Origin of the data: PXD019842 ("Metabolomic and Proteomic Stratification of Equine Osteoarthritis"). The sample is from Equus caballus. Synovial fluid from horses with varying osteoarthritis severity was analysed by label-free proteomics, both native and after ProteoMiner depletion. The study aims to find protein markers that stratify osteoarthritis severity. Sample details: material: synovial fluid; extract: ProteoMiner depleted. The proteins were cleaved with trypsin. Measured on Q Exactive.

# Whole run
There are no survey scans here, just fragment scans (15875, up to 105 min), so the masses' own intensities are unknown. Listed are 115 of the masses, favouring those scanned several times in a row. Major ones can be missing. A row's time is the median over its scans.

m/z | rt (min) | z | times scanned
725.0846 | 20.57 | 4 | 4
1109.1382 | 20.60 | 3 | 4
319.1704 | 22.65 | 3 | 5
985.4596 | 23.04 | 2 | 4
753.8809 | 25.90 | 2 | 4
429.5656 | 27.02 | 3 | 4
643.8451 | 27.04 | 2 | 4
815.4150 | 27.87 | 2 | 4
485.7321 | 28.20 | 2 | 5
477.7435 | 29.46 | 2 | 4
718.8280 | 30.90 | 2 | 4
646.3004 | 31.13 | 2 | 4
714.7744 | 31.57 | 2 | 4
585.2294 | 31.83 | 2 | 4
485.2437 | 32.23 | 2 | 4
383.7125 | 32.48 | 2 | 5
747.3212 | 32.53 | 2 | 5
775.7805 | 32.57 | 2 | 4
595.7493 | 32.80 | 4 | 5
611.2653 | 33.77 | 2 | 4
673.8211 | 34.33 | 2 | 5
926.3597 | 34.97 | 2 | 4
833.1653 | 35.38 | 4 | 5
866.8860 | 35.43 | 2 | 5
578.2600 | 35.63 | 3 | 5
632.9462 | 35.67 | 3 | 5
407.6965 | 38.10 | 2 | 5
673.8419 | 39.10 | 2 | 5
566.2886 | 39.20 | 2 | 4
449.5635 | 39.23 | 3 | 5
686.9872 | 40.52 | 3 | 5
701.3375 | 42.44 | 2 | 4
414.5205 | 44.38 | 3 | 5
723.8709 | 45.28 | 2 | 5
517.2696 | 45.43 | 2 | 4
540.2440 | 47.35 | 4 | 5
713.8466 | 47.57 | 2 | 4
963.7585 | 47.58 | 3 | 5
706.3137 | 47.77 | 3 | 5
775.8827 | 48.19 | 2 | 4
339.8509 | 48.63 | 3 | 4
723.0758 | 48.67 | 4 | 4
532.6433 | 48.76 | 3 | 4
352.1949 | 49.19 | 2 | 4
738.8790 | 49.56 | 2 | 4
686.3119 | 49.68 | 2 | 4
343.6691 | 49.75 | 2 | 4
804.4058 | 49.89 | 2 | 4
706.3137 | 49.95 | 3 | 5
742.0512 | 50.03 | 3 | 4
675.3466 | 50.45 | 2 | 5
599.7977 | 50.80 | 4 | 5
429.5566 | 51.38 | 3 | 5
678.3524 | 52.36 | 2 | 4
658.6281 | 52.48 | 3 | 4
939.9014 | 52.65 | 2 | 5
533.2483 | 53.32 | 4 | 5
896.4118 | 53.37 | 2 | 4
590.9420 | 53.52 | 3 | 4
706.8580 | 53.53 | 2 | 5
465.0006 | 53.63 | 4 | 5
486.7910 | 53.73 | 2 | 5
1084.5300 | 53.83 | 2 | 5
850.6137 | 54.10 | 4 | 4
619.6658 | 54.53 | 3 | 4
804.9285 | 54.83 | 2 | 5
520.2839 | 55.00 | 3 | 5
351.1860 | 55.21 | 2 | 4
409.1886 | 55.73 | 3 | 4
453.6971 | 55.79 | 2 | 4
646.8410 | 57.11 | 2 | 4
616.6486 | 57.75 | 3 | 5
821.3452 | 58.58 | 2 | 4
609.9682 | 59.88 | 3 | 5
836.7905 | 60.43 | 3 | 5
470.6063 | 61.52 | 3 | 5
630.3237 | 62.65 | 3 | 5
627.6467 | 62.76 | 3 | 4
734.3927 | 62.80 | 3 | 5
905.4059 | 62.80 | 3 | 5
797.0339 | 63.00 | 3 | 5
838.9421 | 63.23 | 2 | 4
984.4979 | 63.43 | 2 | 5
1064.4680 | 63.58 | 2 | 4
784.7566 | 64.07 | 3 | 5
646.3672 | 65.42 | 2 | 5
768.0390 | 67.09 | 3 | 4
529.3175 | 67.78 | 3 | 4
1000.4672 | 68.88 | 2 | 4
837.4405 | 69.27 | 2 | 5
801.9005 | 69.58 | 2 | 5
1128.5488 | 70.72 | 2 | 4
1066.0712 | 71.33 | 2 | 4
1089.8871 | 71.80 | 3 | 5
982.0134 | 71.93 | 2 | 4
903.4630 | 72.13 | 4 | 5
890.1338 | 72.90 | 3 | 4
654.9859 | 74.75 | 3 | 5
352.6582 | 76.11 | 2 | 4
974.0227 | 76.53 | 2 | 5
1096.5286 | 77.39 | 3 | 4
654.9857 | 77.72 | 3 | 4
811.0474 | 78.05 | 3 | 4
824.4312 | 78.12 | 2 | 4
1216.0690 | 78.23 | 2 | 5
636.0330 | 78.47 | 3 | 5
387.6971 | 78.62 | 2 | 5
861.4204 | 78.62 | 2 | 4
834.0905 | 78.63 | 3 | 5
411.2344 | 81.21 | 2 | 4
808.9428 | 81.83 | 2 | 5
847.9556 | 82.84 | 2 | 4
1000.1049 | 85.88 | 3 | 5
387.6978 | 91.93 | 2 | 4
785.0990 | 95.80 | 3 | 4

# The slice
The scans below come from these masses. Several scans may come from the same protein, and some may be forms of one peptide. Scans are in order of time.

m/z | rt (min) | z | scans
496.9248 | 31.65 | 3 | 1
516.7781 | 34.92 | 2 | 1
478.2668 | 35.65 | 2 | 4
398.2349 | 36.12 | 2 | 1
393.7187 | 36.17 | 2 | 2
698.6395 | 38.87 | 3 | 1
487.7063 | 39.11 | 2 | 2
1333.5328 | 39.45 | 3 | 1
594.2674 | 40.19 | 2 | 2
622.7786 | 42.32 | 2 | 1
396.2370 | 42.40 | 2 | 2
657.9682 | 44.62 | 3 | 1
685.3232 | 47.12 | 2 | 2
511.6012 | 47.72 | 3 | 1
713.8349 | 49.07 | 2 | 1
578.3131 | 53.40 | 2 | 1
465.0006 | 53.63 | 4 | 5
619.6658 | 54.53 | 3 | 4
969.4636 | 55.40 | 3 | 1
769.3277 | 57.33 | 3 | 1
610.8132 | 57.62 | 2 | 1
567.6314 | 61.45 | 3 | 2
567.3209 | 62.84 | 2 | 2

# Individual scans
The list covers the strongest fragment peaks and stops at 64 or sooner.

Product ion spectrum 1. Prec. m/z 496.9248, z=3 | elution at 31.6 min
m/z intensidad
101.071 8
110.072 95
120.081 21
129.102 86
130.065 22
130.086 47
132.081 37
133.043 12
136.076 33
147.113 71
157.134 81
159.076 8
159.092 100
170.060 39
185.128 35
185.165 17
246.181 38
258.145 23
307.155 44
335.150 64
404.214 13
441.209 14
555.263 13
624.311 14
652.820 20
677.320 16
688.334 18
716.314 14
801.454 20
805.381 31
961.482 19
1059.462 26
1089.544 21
Fragment ions: y1-H2O = 129.102, y1-NH3 = 130.086, Imm-C(cam) = 133.043, y1 = 147.113, a2 = 157.134, b2 = 185.128, y2 = 246.181, y12++ = 624.311, y13++ = 652.820, y14++ = 688.334, y7 = 801.454, y8 = 961.482, y10 = 1089.544
Suggested sequence: LAGGTGAC[Carbamidomethyl]NGRVEVK (0.99)
From: CD5 molecule like (CD5L, A0A9L0TP99)

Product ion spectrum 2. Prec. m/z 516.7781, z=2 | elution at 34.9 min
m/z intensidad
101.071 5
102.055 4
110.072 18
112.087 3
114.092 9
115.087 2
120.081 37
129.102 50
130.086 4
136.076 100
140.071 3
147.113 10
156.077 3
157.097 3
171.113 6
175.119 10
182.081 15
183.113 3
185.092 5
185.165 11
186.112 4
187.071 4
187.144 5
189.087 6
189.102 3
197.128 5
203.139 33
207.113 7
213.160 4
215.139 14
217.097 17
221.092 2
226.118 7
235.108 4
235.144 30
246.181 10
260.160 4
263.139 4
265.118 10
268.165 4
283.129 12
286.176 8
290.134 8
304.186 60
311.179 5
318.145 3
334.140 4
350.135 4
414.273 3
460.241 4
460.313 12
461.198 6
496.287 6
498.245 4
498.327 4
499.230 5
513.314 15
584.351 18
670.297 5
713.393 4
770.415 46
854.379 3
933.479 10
Fragment ions: Imm-Q = 101.071, Imm-E = 102.055, Imm-R-NH3 = 112.087, Imm-Y = 136.076, y1 = 175.119, a2 = 235.144, b2 = 263.139, int YGE = 350.135, y4-NH3 = 496.287, y4 = 513.314, y5 = 584.351, y6 = 713.393, y7 = 770.415, y8 = 933.479
Suggested sequence: VYGEAPQIR (0.99)
From: SMB domain-containing protein (F6VTD3)

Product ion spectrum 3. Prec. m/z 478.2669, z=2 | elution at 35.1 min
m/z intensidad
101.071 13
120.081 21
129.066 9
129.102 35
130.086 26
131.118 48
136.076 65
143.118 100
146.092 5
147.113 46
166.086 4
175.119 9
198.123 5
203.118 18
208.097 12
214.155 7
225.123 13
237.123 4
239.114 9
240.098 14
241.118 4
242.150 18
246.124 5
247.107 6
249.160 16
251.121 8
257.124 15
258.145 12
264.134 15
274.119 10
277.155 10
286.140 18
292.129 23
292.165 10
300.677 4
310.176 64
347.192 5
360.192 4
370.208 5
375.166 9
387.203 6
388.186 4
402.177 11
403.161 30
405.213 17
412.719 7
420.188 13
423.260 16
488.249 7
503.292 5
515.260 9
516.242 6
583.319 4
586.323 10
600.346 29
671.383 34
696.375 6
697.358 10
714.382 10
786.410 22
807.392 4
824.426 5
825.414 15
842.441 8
Fragment ions: Imm-Q = 101.071, y1-H2O = 129.102, y1-NH3 = 130.086, Imm-Y = 136.076, y1 = 147.113, a2 = 214.155, b2-NH3 = 225.123, b2 = 242.150, y2-H2O = 292.165, y2 = 310.176, b3 = 370.208, int QYI = 405.213, int QQY = 420.188, y3 = 423.260, b4-H2O = 515.260, b4-NH3 = 516.242, y4 = 586.323, y5-NH3 = 697.358, y5 = 714.382, y6-NH3 = 825.414, y6 = 842.441
Suggested sequence: IQQYIYK (0.99)
From: SMB domain-containing protein (F6VTD3)
Likely also present: TPSAPASGIR [z=2] - y1 = 175.119, b3 = 286.140, y5 = 503.292, y6 = 600.346, y7 = 671.383

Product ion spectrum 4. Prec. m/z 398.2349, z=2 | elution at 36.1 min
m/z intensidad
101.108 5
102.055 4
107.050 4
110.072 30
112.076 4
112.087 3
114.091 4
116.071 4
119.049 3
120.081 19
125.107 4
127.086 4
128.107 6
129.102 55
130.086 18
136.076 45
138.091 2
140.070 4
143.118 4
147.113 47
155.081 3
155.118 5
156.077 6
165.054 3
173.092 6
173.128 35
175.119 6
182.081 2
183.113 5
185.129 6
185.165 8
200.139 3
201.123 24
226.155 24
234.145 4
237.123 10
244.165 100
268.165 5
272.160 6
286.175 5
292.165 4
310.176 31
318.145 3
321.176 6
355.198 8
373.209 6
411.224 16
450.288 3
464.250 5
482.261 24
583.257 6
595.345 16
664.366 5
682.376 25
Fragment ions: Imm-K = 101.108, y1-H2O = 129.102, y1-NH3 = 130.086, Imm-Y = 136.076, y1 = 147.113, int AT-H2O = 155.081, int AT = 173.092, a2 = 173.128, b2-H2O = 183.113, int IA = 185.129, b2 = 201.123, int IAT-H2O = 268.165, int SIA = 272.160, int IAT = 286.175, y2-H2O = 292.165, y2 = 310.176, int SIAT = 373.209, y3 = 411.224, y4-H2O = 464.250, y4 = 482.261, y5 = 595.345, y6-H2O = 664.366, y6 = 682.376
Suggested sequence: LSIATYK (0.99)
From: SMB domain-containing protein (F6VTD3)

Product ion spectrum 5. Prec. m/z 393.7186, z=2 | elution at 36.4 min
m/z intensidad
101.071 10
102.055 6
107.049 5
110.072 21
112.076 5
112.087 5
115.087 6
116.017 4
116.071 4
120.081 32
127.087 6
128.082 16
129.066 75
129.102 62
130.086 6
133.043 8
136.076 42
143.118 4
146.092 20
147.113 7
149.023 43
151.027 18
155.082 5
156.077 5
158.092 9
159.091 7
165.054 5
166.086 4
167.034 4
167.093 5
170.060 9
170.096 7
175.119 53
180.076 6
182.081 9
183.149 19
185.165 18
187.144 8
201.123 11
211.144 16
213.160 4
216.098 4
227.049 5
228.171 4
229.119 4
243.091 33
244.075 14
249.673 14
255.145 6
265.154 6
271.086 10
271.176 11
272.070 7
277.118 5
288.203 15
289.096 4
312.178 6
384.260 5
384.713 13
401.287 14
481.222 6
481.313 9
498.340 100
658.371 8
Fragment ions: a2 = 101.071, Imm-R-NH3 = 112.087, b2 = 129.066, Imm-C(cam) = 133.043, y4++ = 249.673, b3-H2O = 271.086, y2-NH3 = 271.176, y2 = 288.203, b3 = 289.096, y3-NH3 = 384.260, prec-H2O++ = 384.713, y3 = 401.287, b5-H2O = 481.222, y4-NH3 = 481.313, y4 = 498.340, y5 = 658.371
Suggested sequence: AGC[Carbamidomethyl]PIRL (0.90)
From: Titin (TTN, A0A5F5PKC5)

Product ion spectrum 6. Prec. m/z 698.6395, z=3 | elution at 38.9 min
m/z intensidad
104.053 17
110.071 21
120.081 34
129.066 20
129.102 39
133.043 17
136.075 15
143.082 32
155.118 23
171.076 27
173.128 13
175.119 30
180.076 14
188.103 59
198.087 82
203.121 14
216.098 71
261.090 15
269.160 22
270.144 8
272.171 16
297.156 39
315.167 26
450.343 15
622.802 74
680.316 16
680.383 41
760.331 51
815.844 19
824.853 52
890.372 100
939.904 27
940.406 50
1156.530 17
Fragment ions: Imm-M = 104.053, Imm-C(cam) = 133.043, y1 = 175.119, a2 = 188.103, b2-H2O = 198.087, b2 = 216.098, int ME = 261.090, y2 = 272.171, b3-H2O = 297.156, b3 = 315.167, y11++ = 622.802, y12++ = 680.316, y6-NH3 = 680.383, y13++ = 760.331, y14-H2O++ = 815.844, y14++ = 824.853, y15++ = 890.372, y16++ = 939.904, y16++ 13C = 940.406, y10-NH3 = 1156.530
Suggested sequence: NTVMEC[Carbamidomethyl]DAC[Carbamidomethyl]GMQPARTPR (0.90)
From: Cartilage oligomeric matrix protein (COMP, F6U3D3)

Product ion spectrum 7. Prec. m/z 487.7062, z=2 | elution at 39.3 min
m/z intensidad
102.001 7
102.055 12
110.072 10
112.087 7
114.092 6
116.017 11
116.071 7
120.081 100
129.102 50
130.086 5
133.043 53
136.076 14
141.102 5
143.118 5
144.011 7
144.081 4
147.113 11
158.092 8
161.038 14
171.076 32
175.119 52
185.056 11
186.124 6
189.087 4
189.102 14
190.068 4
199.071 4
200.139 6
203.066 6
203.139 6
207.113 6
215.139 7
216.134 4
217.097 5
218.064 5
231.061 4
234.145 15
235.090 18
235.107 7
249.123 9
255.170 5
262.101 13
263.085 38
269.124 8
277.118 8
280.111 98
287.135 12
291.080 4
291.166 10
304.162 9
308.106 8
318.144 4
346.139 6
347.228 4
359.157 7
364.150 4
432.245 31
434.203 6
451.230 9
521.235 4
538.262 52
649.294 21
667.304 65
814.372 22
Fragment ions: Imm-E = 102.055, Imm-R-NH3 = 112.087, Imm-F = 120.081, a1 = 133.043, y1-NH3 = 158.092, y1 = 175.119, int SF-CO = 207.113, int SF-H2O = 217.097, int SF = 235.107, int FE-CO = 249.123, int FE = 277.118, a2 = 280.111, y2-NH3 = 287.135, y2 = 304.162, b2 = 308.106, int FES-H2O = 346.139, int FES = 364.150, y3-NH3 = 434.203, y3 = 451.230, y4-NH3 = 521.235, y4 = 538.262, y5-H2O = 649.294, y5 = 667.304, y6 = 814.372
Suggested sequence: C[Carbamidomethyl]FESFER (0.99)
From: SMB domain-containing protein (F6VTD3)

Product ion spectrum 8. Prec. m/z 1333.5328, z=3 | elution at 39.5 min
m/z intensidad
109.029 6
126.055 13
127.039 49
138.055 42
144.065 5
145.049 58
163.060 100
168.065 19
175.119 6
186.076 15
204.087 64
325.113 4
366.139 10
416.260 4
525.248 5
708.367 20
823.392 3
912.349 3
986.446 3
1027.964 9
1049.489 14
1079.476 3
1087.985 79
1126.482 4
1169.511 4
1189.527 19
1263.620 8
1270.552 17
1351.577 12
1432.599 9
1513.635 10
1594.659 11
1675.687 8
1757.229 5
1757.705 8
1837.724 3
Fragment ions: oxonium HexNAc fragment = 138.055, oxonium HexNAc fragment = 144.065, oxonium HexNAc-2H2O = 168.065, y1 = 175.119, oxonium HexNAc-H2O = 186.076, oxonium HexNAc = 204.087, oxonium HexHexNAc = 366.139, y3 = 416.260, y8++ = 525.248, y5 = 708.367, y6 = 823.392, Y0++ = 986.446, y8 = 1049.489, Y1++ = 1087.985, Y2++ = 1189.527, y10 = 1263.620, Y3++ = 1270.552, Y4++ = 1351.577, Y5++ = 1432.599
Suggested sequence: YRC[Carbamidomethyl]N[Glycan:HexNAc2Hex10]DTIPEDYEIQR (0.90)
From: Cartilage oligomeric matrix protein (COMP, F6U3D3)

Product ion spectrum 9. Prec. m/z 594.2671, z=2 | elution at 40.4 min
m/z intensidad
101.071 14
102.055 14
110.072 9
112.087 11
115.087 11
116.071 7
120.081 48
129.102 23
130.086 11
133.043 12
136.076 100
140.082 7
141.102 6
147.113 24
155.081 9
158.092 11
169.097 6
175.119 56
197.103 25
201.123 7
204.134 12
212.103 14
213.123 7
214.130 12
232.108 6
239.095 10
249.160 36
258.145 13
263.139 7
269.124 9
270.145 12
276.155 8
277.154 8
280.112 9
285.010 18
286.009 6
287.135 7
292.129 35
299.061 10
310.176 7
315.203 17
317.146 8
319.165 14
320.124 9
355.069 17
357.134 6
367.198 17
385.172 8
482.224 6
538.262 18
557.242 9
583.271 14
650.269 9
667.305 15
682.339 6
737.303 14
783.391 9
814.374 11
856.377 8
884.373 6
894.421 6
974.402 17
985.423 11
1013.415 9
Compared with scan 7, the neutral mass is about 213.12 Da heavier. Recurring here: that scan's y1, y4, y5 and y6.
Fragment ions: Imm-E = 102.055, Imm-R-NH3 = 112.087, Imm-F = 120.081, Imm-C(cam) = 133.043, y1-NH3 = 158.092, y1 = 175.119, b2-NH3 = 197.103, b2 = 214.130, y2-NH3 = 287.135, b3-NH3 = 357.134, y4 = 538.262, y8-NH3++ = 557.242, b5 = 650.269, y5 = 667.305, b6 = 737.303, y6 = 814.374, a7 = 856.377, b7 = 884.373, y7 = 974.402, a8 = 985.423, b8 = 1013.415
Suggested sequence: GRC[Carbamidomethyl]FESFER (0.99)
From: SMB domain-containing protein (F6VTD3)
Likely also present: YLQTVTDYGK [z=2] - y1 = 147.113, y2 = 204.134, b2 = 277.154, y3 = 367.198, y4 = 482.224, y5 = 583.271, y6 = 682.339, y7 = 783.391

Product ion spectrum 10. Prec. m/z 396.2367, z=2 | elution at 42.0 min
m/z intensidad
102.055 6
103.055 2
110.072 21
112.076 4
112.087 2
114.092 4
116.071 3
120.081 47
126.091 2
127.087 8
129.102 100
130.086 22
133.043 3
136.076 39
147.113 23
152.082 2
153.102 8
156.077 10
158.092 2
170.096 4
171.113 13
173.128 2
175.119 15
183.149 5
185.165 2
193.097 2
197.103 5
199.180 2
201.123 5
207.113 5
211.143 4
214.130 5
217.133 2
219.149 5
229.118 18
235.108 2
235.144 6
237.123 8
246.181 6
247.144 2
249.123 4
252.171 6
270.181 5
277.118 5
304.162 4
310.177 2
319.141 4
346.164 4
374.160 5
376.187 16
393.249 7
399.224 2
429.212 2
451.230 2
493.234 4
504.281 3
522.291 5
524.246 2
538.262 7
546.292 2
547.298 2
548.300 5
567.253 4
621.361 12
Fragment ions: Imm-E = 102.055, Imm-F = 120.081, y1-H2O = 129.102, y1-NH3 = 130.086, y1 = 147.113, b2-H2O = 153.102, b2 = 171.113, y2 = 246.181, b3-H2O = 252.171, b3 = 270.181, int VEF = 376.187, y3 = 393.249, b4 = 399.224, y4-H2O = 504.281, y4 = 522.291, b5 = 546.292, y5 = 621.361
Suggested sequence: AVVEFVK (0.98)
From: Titin (TTN, A0A5F5PKC5)

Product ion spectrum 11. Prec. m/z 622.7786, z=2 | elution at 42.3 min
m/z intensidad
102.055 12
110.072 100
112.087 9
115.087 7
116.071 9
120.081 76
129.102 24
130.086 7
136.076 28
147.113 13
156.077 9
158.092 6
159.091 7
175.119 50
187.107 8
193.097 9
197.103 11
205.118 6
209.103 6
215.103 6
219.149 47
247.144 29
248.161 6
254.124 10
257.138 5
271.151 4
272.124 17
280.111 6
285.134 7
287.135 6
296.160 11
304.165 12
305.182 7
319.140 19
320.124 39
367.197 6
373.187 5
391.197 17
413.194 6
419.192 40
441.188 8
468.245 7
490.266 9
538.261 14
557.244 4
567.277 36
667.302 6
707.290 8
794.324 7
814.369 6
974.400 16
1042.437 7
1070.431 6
Against scan 9, this peptide measures about 57.02 Da heavier. The peaks in common include scan 9's y1, y4, y5, y6 and y7. Moved by the same mass: scan 9's b2 to 271.151, b5 to 707.290, b6 to 794.324, b8 to 1070.431.
Fragment ions: Imm-E = 102.055, Imm-R-NH3 = 112.087, Imm-F = 120.081, y1-NH3 = 158.092, y1 = 175.119, b2-NH3 = 254.124, b2 = 271.151, y2-NH3 = 287.135, y2 = 304.165, y4 = 538.261, y8-NH3++ = 557.244, y5 = 667.302, b5 = 707.290, b6 = 794.324, y6 = 814.369, y7 = 974.400, a8 = 1042.437, b8 = 1070.431
Suggested sequence: [Carbamidomethyl]-GRC[Carbamidomethyl]FESFER (0.60)
From: SMB domain-containing protein (F6VTD3), if the peptide is right

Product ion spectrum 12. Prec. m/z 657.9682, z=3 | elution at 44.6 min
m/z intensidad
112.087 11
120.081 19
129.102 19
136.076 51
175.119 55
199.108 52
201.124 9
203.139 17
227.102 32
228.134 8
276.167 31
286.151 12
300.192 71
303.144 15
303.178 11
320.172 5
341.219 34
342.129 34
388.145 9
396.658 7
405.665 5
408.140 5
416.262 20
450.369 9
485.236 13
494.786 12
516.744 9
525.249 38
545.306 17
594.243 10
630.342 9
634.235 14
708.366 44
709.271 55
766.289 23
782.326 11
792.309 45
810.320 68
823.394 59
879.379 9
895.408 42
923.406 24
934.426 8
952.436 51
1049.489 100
Fragment ions: Imm-R-NH3 = 112.087, Imm-Y = 136.076, y1 = 175.119, int PE-CO = 199.108, int PE = 227.102, y2-NH3 = 286.151, b2-NH3 = 303.144, y2 = 303.178, b2 = 320.172, int PED = 342.129, b6-H2O++ = 396.658, b6++ = 405.665, int EDY = 408.140, y3 = 416.262, y8++ = 525.249, y4 = 545.306, b4 = 594.243, int PEDYE = 634.235, y5 = 708.366, b5 = 709.271, a6 = 782.326, b6-H2O = 792.309, b6 = 810.320, y6 = 823.394, a7 = 895.408, b7 = 923.406, y7-H2O = 934.426, y7 = 952.436, y8 = 1049.489
Suggested sequence: YRC[Carbamidomethyl]NDTIPEDYEIQR (0.99)
From: Cartilage oligomeric matrix protein (COMP, F6U3D3)

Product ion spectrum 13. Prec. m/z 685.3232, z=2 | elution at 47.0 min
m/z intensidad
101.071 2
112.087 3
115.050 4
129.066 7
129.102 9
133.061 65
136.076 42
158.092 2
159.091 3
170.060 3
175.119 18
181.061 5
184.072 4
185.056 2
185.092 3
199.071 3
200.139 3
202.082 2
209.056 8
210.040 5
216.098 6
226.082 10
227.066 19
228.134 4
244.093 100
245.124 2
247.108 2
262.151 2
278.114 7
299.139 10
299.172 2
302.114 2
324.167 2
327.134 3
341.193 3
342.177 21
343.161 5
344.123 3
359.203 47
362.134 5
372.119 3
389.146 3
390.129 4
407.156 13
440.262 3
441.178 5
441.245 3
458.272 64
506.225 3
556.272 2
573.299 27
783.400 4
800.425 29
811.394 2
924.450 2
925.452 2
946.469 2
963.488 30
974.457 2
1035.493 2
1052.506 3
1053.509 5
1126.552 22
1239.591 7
Fragment ions: Imm-Q = 101.071, Imm-R-NH3 = 112.087, Imm-Y = 136.076, y1-NH3 = 158.092, y1 = 175.119, int PS = 185.092, int NI-CO = 200.139, a2 = 216.098, b2-H2O = 226.082, b2-NH3 = 227.066, int NI = 228.134, b2 = 244.093, y2-NH3 = 245.124, y2 = 262.151, int YN = 278.114, int YY-CO = 299.139, int YY = 327.134, y3-H2O = 341.193, y3-NH3 = 342.177, int NID = 343.161, y3 = 359.203, b3-H2O = 389.146, b3-NH3 = 390.129, b3 = 407.156, y4-H2O = 440.262, int YYN = 441.178, y4-NH3 = 441.245, y4 = 458.272, int YNID = 506.225, y5-NH3 = 556.272, y5 = 573.299, y7-NH3 = 783.400, y7 = 800.425, y8-NH3 = 946.469, y8 = 963.488, y9 = 1126.552
Suggested sequence: DQYYNIDVPSR (0.99)
From: SMB domain-containing protein (F6VTD3)

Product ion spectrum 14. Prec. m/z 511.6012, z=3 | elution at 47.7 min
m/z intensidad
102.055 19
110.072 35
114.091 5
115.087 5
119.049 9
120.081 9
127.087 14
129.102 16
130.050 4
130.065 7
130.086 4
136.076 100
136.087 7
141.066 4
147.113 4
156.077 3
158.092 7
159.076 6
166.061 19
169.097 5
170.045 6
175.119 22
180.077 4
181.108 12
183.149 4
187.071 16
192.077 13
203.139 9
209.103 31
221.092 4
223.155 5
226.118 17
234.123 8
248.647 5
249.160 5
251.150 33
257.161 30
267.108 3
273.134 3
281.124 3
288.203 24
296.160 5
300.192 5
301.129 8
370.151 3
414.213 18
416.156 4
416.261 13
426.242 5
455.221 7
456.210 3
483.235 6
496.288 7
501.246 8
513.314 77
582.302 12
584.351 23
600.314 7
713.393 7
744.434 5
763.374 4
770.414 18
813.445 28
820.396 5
Against scan 2, the neutral mass is about 500.24 Da heavier. Shared peaks include that scan's y1, y4, y5, y6 and y7. Shifted by that mass: scan 2's b2 to 763.374 (b6 here).
Fragment ions: Imm-E = 102.055, Imm-H = 110.072, Imm-Y = 136.076, y1-NH3 = 158.092, int GE-CO = 159.076, int AP = 169.097, y1 = 175.119, int GE = 187.071, int YG = 221.092, a2 = 223.155, int PQ = 226.118, y4-NH3++ = 248.647, b2 = 251.150, y4++ = 257.161, int HY-CO = 273.134, y2 = 288.203, int HY = 301.129, b3 = 414.213, y3 = 416.261, b4-H2O = 483.235, y4-NH3 = 496.288, b4 = 501.246, y4 = 513.314, b5-H2O = 582.302, y5 = 584.351, b5 = 600.314, y6 = 713.393, b6 = 763.374, y7 = 770.414, b7 = 820.396
Suggested sequence: IHYSVYGEAPQIR (0.99)
From: SMB domain-containing protein (F6VTD3)

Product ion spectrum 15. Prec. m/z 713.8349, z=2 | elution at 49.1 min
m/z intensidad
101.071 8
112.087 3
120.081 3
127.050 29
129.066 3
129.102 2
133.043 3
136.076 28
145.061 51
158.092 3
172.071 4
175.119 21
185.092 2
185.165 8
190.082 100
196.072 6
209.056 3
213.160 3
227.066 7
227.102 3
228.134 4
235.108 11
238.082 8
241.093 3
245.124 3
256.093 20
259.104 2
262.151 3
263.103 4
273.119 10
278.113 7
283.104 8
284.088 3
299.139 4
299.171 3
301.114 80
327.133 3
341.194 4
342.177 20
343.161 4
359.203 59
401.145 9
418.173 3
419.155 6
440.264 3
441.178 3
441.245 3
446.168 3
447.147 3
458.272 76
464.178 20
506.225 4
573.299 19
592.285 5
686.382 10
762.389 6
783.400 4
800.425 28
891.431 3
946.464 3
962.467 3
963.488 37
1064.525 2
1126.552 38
Relative to scan 13, this peptide measures about 57.02 Da heavier. Recurring here: that scan's y1, y2, y3, y4, y5, y7, y8 and y9. Moved by the same mass: scan 13's b2 to 301.114, b3 to 464.178.
Fragment ions: Imm-Q = 101.071, Imm-R-NH3 = 112.087, Imm-Y = 136.076, a1 = 145.061, y1-NH3 = 158.092, y1 = 175.119, int PS = 185.092, int NI = 228.134, y2-NH3 = 245.124, y2 = 262.151, a2 = 273.119, int YN = 278.113, b2-H2O = 283.104, b2-NH3 = 284.088, int YY-CO = 299.139, b2 = 301.114, int YY = 327.133, y3-H2O = 341.194, y3-NH3 = 342.177, int NID = 343.161, y3 = 359.203, y4-H2O = 440.264, int YYN = 441.178, y4-NH3 = 441.245, b3-H2O = 446.168, b3-NH3 = 447.147, y4 = 458.272, b3 = 464.178, int YNID = 506.225, y5 = 573.299, y6 = 686.382, y7-NH3 = 783.400, y7 = 800.425, y8-NH3 = 946.464, y8 = 963.488, y9 = 1126.552
Suggested sequence: [Carbamidomethyl]-DQYYNIDVPSR (0.70)
From: SMB domain-containing protein (F6VTD3), if the peptide is right

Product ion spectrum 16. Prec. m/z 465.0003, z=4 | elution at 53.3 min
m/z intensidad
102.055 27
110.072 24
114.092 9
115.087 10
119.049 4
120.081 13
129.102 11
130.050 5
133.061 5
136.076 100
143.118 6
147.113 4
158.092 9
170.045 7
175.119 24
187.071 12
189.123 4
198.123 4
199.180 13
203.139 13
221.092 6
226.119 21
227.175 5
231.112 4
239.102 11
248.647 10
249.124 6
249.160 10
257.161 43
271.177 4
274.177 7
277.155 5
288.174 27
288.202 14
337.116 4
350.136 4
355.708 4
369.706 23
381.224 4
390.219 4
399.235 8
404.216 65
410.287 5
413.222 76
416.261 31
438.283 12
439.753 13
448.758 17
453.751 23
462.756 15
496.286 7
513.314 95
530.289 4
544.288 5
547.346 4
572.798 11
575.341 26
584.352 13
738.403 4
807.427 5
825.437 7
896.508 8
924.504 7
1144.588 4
Relative to scan 14, the neutral mass is about 324.19 Da heavier. Shared peaks include that scan's y1, y2, y3, y4, y4++ and y5. Moved by the same mass: scan 14's b2 to 575.341 (b5 here), b3 to 738.403 (b6 here), b4 to 825.437 (b7 here), b5 to 924.504 (b8 here), b7 to 1144.588 (b10 here).
Fragment ions: Imm-E = 102.055, Imm-H = 110.072, Imm-Y = 136.076, y1-NH3 = 158.092, y1 = 175.119, int GE = 187.071, int PQ-CO = 198.123, int YG = 221.092, int PQ = 226.119, y4-NH3++ = 248.647, y4++ = 257.161, y2-NH3 = 271.177, b5++ = 288.174, y2 = 288.202, int YGE = 350.136, b6++ = 369.706, y3-NH3 = 399.235, b7-H2O++ = 404.216, a4 = 410.287, b7++ = 413.222, y3 = 416.261, b4 = 438.283, b8-H2O++ = 453.751, b8++ = 462.756, y4-NH3 = 496.286, y4 = 513.314, b9++ = 544.288, a5 = 547.346, b10++ = 572.798, b5 = 575.341, y5 = 584.352, b6 = 738.403, b7-H2O = 807.427, b7 = 825.437, a8 = 896.508, b8 = 924.504, b10 = 1144.588
Suggested sequence: RPAIHYSVYGEAPQIR (0.99)
From: SMB domain-containing protein (F6VTD3)

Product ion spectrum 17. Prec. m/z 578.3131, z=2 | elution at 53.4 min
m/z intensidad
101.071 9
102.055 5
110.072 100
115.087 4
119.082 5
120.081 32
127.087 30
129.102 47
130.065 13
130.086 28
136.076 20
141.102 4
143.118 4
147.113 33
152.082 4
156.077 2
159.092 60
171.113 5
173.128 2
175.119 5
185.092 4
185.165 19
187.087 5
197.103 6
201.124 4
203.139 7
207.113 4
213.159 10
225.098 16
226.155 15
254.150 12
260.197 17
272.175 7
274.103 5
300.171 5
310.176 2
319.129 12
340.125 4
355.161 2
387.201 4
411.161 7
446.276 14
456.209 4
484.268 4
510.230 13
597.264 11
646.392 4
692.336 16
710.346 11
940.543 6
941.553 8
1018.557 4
Fragment ions: Imm-H = 110.072, y1-H2O = 129.102, y1-NH3 = 130.086, int AV-CO = 143.118, y1 = 147.113, Imm-W = 159.092, int AV = 171.113, int SI-CO = 173.128, a2 = 197.103, int SI = 201.124, b2 = 225.098, y2 = 260.197, int IW-CO = 272.175, int SDA = 274.103, int IW = 300.171, b3 = 340.125, int SIW = 387.201, b4 = 411.161, y3 = 446.276, b5 = 510.230, b6 = 597.264, y5 = 646.392, b7-H2O = 692.336, b7 = 710.346, y9 = 1018.557
Suggested sequence: HSDAVSIWLK (0.99)
From: Secreted phosphoprotein 1 (SPP1, F7AYC1)

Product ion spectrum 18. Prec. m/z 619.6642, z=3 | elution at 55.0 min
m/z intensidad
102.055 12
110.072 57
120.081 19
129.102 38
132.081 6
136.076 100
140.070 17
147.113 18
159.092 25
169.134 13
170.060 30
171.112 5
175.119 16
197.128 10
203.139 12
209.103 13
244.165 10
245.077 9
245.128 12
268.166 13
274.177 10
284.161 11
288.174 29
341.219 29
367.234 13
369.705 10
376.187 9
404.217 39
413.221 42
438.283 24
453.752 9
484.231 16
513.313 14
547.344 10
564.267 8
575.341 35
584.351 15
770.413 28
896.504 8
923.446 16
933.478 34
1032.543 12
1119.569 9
The same neutral mass as scan 16, at another charge, but 2 min later. The peaks in common include scan 16's b4, b5, b5++, b6++, b7++, y1, y4 and y5.
Fragment ions: Imm-E = 102.055, Imm-H = 110.072, Imm-Y = 136.076, y1 = 175.119, b5++ = 288.174, b6++ = 369.705, b7-H2O++ = 404.217, b7++ = 413.221, b4 = 438.283, b8-H2O++ = 453.752, y4 = 513.313, a5 = 547.344, b5 = 575.341, y5 = 584.351, y7 = 770.413, y8 = 933.478, y9 = 1032.543, y10 = 1119.569
Suggested sequence: RPAIHYSVYGEAPQIR (0.99)
From: SMB domain-containing protein (F6VTD3)

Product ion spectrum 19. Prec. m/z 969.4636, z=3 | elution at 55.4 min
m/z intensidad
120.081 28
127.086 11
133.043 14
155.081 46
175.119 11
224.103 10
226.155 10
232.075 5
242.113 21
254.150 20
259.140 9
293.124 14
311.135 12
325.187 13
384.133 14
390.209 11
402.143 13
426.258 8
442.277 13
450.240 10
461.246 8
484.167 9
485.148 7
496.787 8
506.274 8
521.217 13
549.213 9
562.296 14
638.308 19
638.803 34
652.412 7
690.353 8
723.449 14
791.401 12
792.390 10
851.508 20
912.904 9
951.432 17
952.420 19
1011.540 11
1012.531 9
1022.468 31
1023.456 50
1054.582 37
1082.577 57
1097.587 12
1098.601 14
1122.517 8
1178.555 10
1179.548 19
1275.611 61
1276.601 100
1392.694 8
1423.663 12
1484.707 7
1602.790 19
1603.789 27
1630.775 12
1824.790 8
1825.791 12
Fragment ions: no ion series assigned
Suggested sequence: no confident match

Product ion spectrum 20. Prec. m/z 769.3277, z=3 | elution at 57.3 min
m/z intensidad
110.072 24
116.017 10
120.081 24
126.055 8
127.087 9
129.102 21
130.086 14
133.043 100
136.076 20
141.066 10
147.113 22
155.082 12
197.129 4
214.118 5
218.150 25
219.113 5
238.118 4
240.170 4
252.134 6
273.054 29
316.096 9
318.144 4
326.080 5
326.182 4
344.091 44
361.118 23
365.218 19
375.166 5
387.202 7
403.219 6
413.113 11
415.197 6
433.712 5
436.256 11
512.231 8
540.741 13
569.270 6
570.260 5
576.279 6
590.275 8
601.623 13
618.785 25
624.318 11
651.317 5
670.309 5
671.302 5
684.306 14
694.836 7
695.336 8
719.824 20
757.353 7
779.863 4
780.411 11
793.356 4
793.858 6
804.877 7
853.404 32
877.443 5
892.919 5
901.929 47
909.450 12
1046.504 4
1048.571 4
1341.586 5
Fragment ions: Imm-H = 110.072, a1 = 116.017, Imm-F = 120.081, int PG-CO = 127.087, y1-H2O = 129.102, y1-NH3 = 130.086, Imm-C(cam) = 133.043, Imm-Y = 136.076, y1 = 147.113, int PG = 155.082, int GVG = 214.118, y2 = 218.150, int AF = 219.113, int PPG = 252.134, b2 = 273.054, a3 = 316.096, int PGY = 318.144, b3-H2O = 326.080, b3 = 344.091, int EAC[Carbamidomethyl] = 361.118, y3 = 365.218, int PPGY = 415.197, y4 = 436.256, y6 = 624.318, y13++ = 651.317, y14++ = 694.836, y14++ 13C = 695.336, y8 = 780.411, y16++ = 804.877, y17++ = 853.404, y18-H2O++ = 892.919, y18++ = 901.929, y9 = 909.450, y10 = 1046.504
Suggested sequence: C[Pyro-carbamidomethyl]EAC[Carbamidomethyl]PPGYSGPTHEGVGMAFAK (0.75)
From: Cartilage oligomeric matrix protein (COMP, F6U3D3), if the peptide is right

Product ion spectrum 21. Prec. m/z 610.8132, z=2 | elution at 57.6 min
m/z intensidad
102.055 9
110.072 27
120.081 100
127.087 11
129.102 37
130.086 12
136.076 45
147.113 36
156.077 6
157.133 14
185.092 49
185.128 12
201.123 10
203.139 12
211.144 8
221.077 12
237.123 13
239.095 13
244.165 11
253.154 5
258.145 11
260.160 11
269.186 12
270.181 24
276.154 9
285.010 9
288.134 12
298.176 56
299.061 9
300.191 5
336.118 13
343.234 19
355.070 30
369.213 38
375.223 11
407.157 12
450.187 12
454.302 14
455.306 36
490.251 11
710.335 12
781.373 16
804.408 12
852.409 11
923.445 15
Fragment ions: Imm-E = 102.055, y1-H2O = 129.102, y1-NH3 = 130.086, y1 = 147.113, b2 = 201.123, y2-H2O = 258.145, a3 = 270.181, y2 = 276.154, b3 = 298.176, y3 = 375.223, y8 = 923.445
Suggested sequence: TVPITSC[Carbamidomethyl]SVEK (0.99)
From: Titin (TTN, A0A5F5PKC5)

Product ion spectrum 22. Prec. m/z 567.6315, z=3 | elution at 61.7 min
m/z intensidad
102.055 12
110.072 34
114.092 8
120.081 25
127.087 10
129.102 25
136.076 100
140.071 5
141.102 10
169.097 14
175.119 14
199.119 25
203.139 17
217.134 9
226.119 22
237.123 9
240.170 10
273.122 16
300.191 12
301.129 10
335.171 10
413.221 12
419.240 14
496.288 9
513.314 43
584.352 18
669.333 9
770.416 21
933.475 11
Compared with scan 18, this peptide measures about 156.10 Da lighter. Recurring here: that scan's y1, y4, y5, y7 and y8. Moved by the same mass, divided by the ion's charge: scan 18's b5 to 419.240 (b4 here), b7++ to 335.171 (b6++ here).
Fragment ions: Imm-E = 102.055, Imm-H = 110.072, Imm-Y = 136.076, a2 = 141.102, b2 = 169.097, y1 = 175.119, int PQ = 226.119, int HY = 301.129, b6++ = 335.171, b4 = 419.240, y4-NH3 = 496.288, y4 = 513.314, y5 = 584.352, b6 = 669.333, y7 = 770.416, y8 = 933.475
Suggested sequence: PAIHYSVYGEAPQIR (0.99)
From: SMB domain-containing protein (F6VTD3)

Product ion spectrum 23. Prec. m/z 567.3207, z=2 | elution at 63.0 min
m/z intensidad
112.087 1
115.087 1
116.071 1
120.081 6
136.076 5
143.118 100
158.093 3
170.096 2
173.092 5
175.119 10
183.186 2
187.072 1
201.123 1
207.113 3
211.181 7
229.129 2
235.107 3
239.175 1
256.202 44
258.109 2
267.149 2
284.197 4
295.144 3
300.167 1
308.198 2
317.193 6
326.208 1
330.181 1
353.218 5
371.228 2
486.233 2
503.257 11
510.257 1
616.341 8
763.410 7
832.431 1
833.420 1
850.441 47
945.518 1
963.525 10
Fragment ions: Imm-R-NH3 = 112.087, Imm-F = 120.081, a2 = 143.118, y1-NH3 = 158.093, y1 = 175.119, int GE = 187.072, int LS = 201.123, int SF-CO = 207.113, y2-NH3 = 229.129, int SF = 235.107, a3 = 256.202, int GEA = 258.109, b3 = 284.197, y3-NH3 = 300.167, y3 = 317.193, b4-H2O = 353.218, b4 = 371.228, y5-NH3 = 486.233, y5 = 503.257, y6 = 616.341, y7 = 763.410, y8-H2O = 832.431, y8-NH3 = 833.420, y8 = 850.441, y9-H2O = 945.518, y9 = 963.525
Suggested sequence: GLLSFLGEAAR (0.99)
From: Serum amyloid A protein (LOC102150143, F6ZPQ6)

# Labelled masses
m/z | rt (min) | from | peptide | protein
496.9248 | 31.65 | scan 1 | LAGGTGAC[Carbamidomethyl]NGRVEVK | CD5L
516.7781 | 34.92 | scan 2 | VYGEAPQIR | SMB domain-containing protein (F6VTD3)
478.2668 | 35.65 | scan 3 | IQQYIYK | SMB domain-containing protein (F6VTD3)
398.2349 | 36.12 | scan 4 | LSIATYK | SMB domain-containing protein (F6VTD3)
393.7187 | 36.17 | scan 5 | AGC[Carbamidomethyl]PIRL | TTN
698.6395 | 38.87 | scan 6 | NTVMEC[Carbamidomethyl]DAC[Carbamidomethyl]GMQPARTPR | COMP
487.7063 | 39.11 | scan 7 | C[Carbamidomethyl]FESFER | SMB domain-containing protein (F6VTD3)
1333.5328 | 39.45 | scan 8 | YRC[Carbamidomethyl]N[Glycan:HexNAc2Hex10]DTIPEDYEIQR | COMP
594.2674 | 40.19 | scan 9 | GRC[Carbamidomethyl]FESFER | SMB domain-containing protein (F6VTD3)
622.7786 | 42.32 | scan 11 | [Carbamidomethyl]-GRC[Carbamidomethyl]FESFER (uncertain) | SMB domain-containing protein (F6VTD3), if the peptide is right
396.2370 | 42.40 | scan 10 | AVVEFVK | TTN
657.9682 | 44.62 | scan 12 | YRC[Carbamidomethyl]NDTIPEDYEIQR | COMP
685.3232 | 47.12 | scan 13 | DQYYNIDVPSR | SMB domain-containing protein (F6VTD3)
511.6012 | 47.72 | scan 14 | IHYSVYGEAPQIR | SMB domain-containing protein (F6VTD3)
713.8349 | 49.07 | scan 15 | [Carbamidomethyl]-DQYYNIDVPSR (uncertain) | SMB domain-containing protein (F6VTD3), if the peptide is right
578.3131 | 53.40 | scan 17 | HSDAVSIWLK | SPP1
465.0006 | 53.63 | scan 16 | RPAIHYSVYGEAPQIR | SMB domain-containing protein (F6VTD3)
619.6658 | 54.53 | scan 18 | RPAIHYSVYGEAPQIR | SMB domain-containing protein (F6VTD3)
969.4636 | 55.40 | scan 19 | no label | -
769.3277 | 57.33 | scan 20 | C[Pyro-carbamidomethyl]EAC[Carbamidomethyl]PPGYSGPTHEGVGMAFAK (uncertain) | COMP, if the peptide is right
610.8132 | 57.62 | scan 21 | TVPITSC[Carbamidomethyl]SVEK | TTN
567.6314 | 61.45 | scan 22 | PAIHYSVYGEAPQIR | SMB domain-containing protein (F6VTD3)
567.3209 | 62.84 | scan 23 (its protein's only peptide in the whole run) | GLLSFLGEAAR | Serum amyloid A protein (F6ZPQ6) (rests on one peptide)

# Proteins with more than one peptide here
- Scans 2, 3, 4, 7, 9, 13, 14, 16, 18 and 22: 9 peptides of SMB domain-containing protein (F6VTD3). These scans cover residues 72-80, 213-219, 234-240, 251-266 and 343-353 of its 374 residues. Scans 11 and 15 may belong here too.
- Scans 5, 10 and 21: 3 peptides of Titin (TTN, A0A5F5PKC5). These scans cover residues 2124-2130, 19510-19516 and 20331-20341 of its 34359 residues.
- Scans 6, 8 and 12: 2 peptides of Cartilage oligomeric matrix protein (COMP, F6U3D3). These scans cover residues 69-86 and 743-757 of its 761 residues. Scan 20 may belong here too.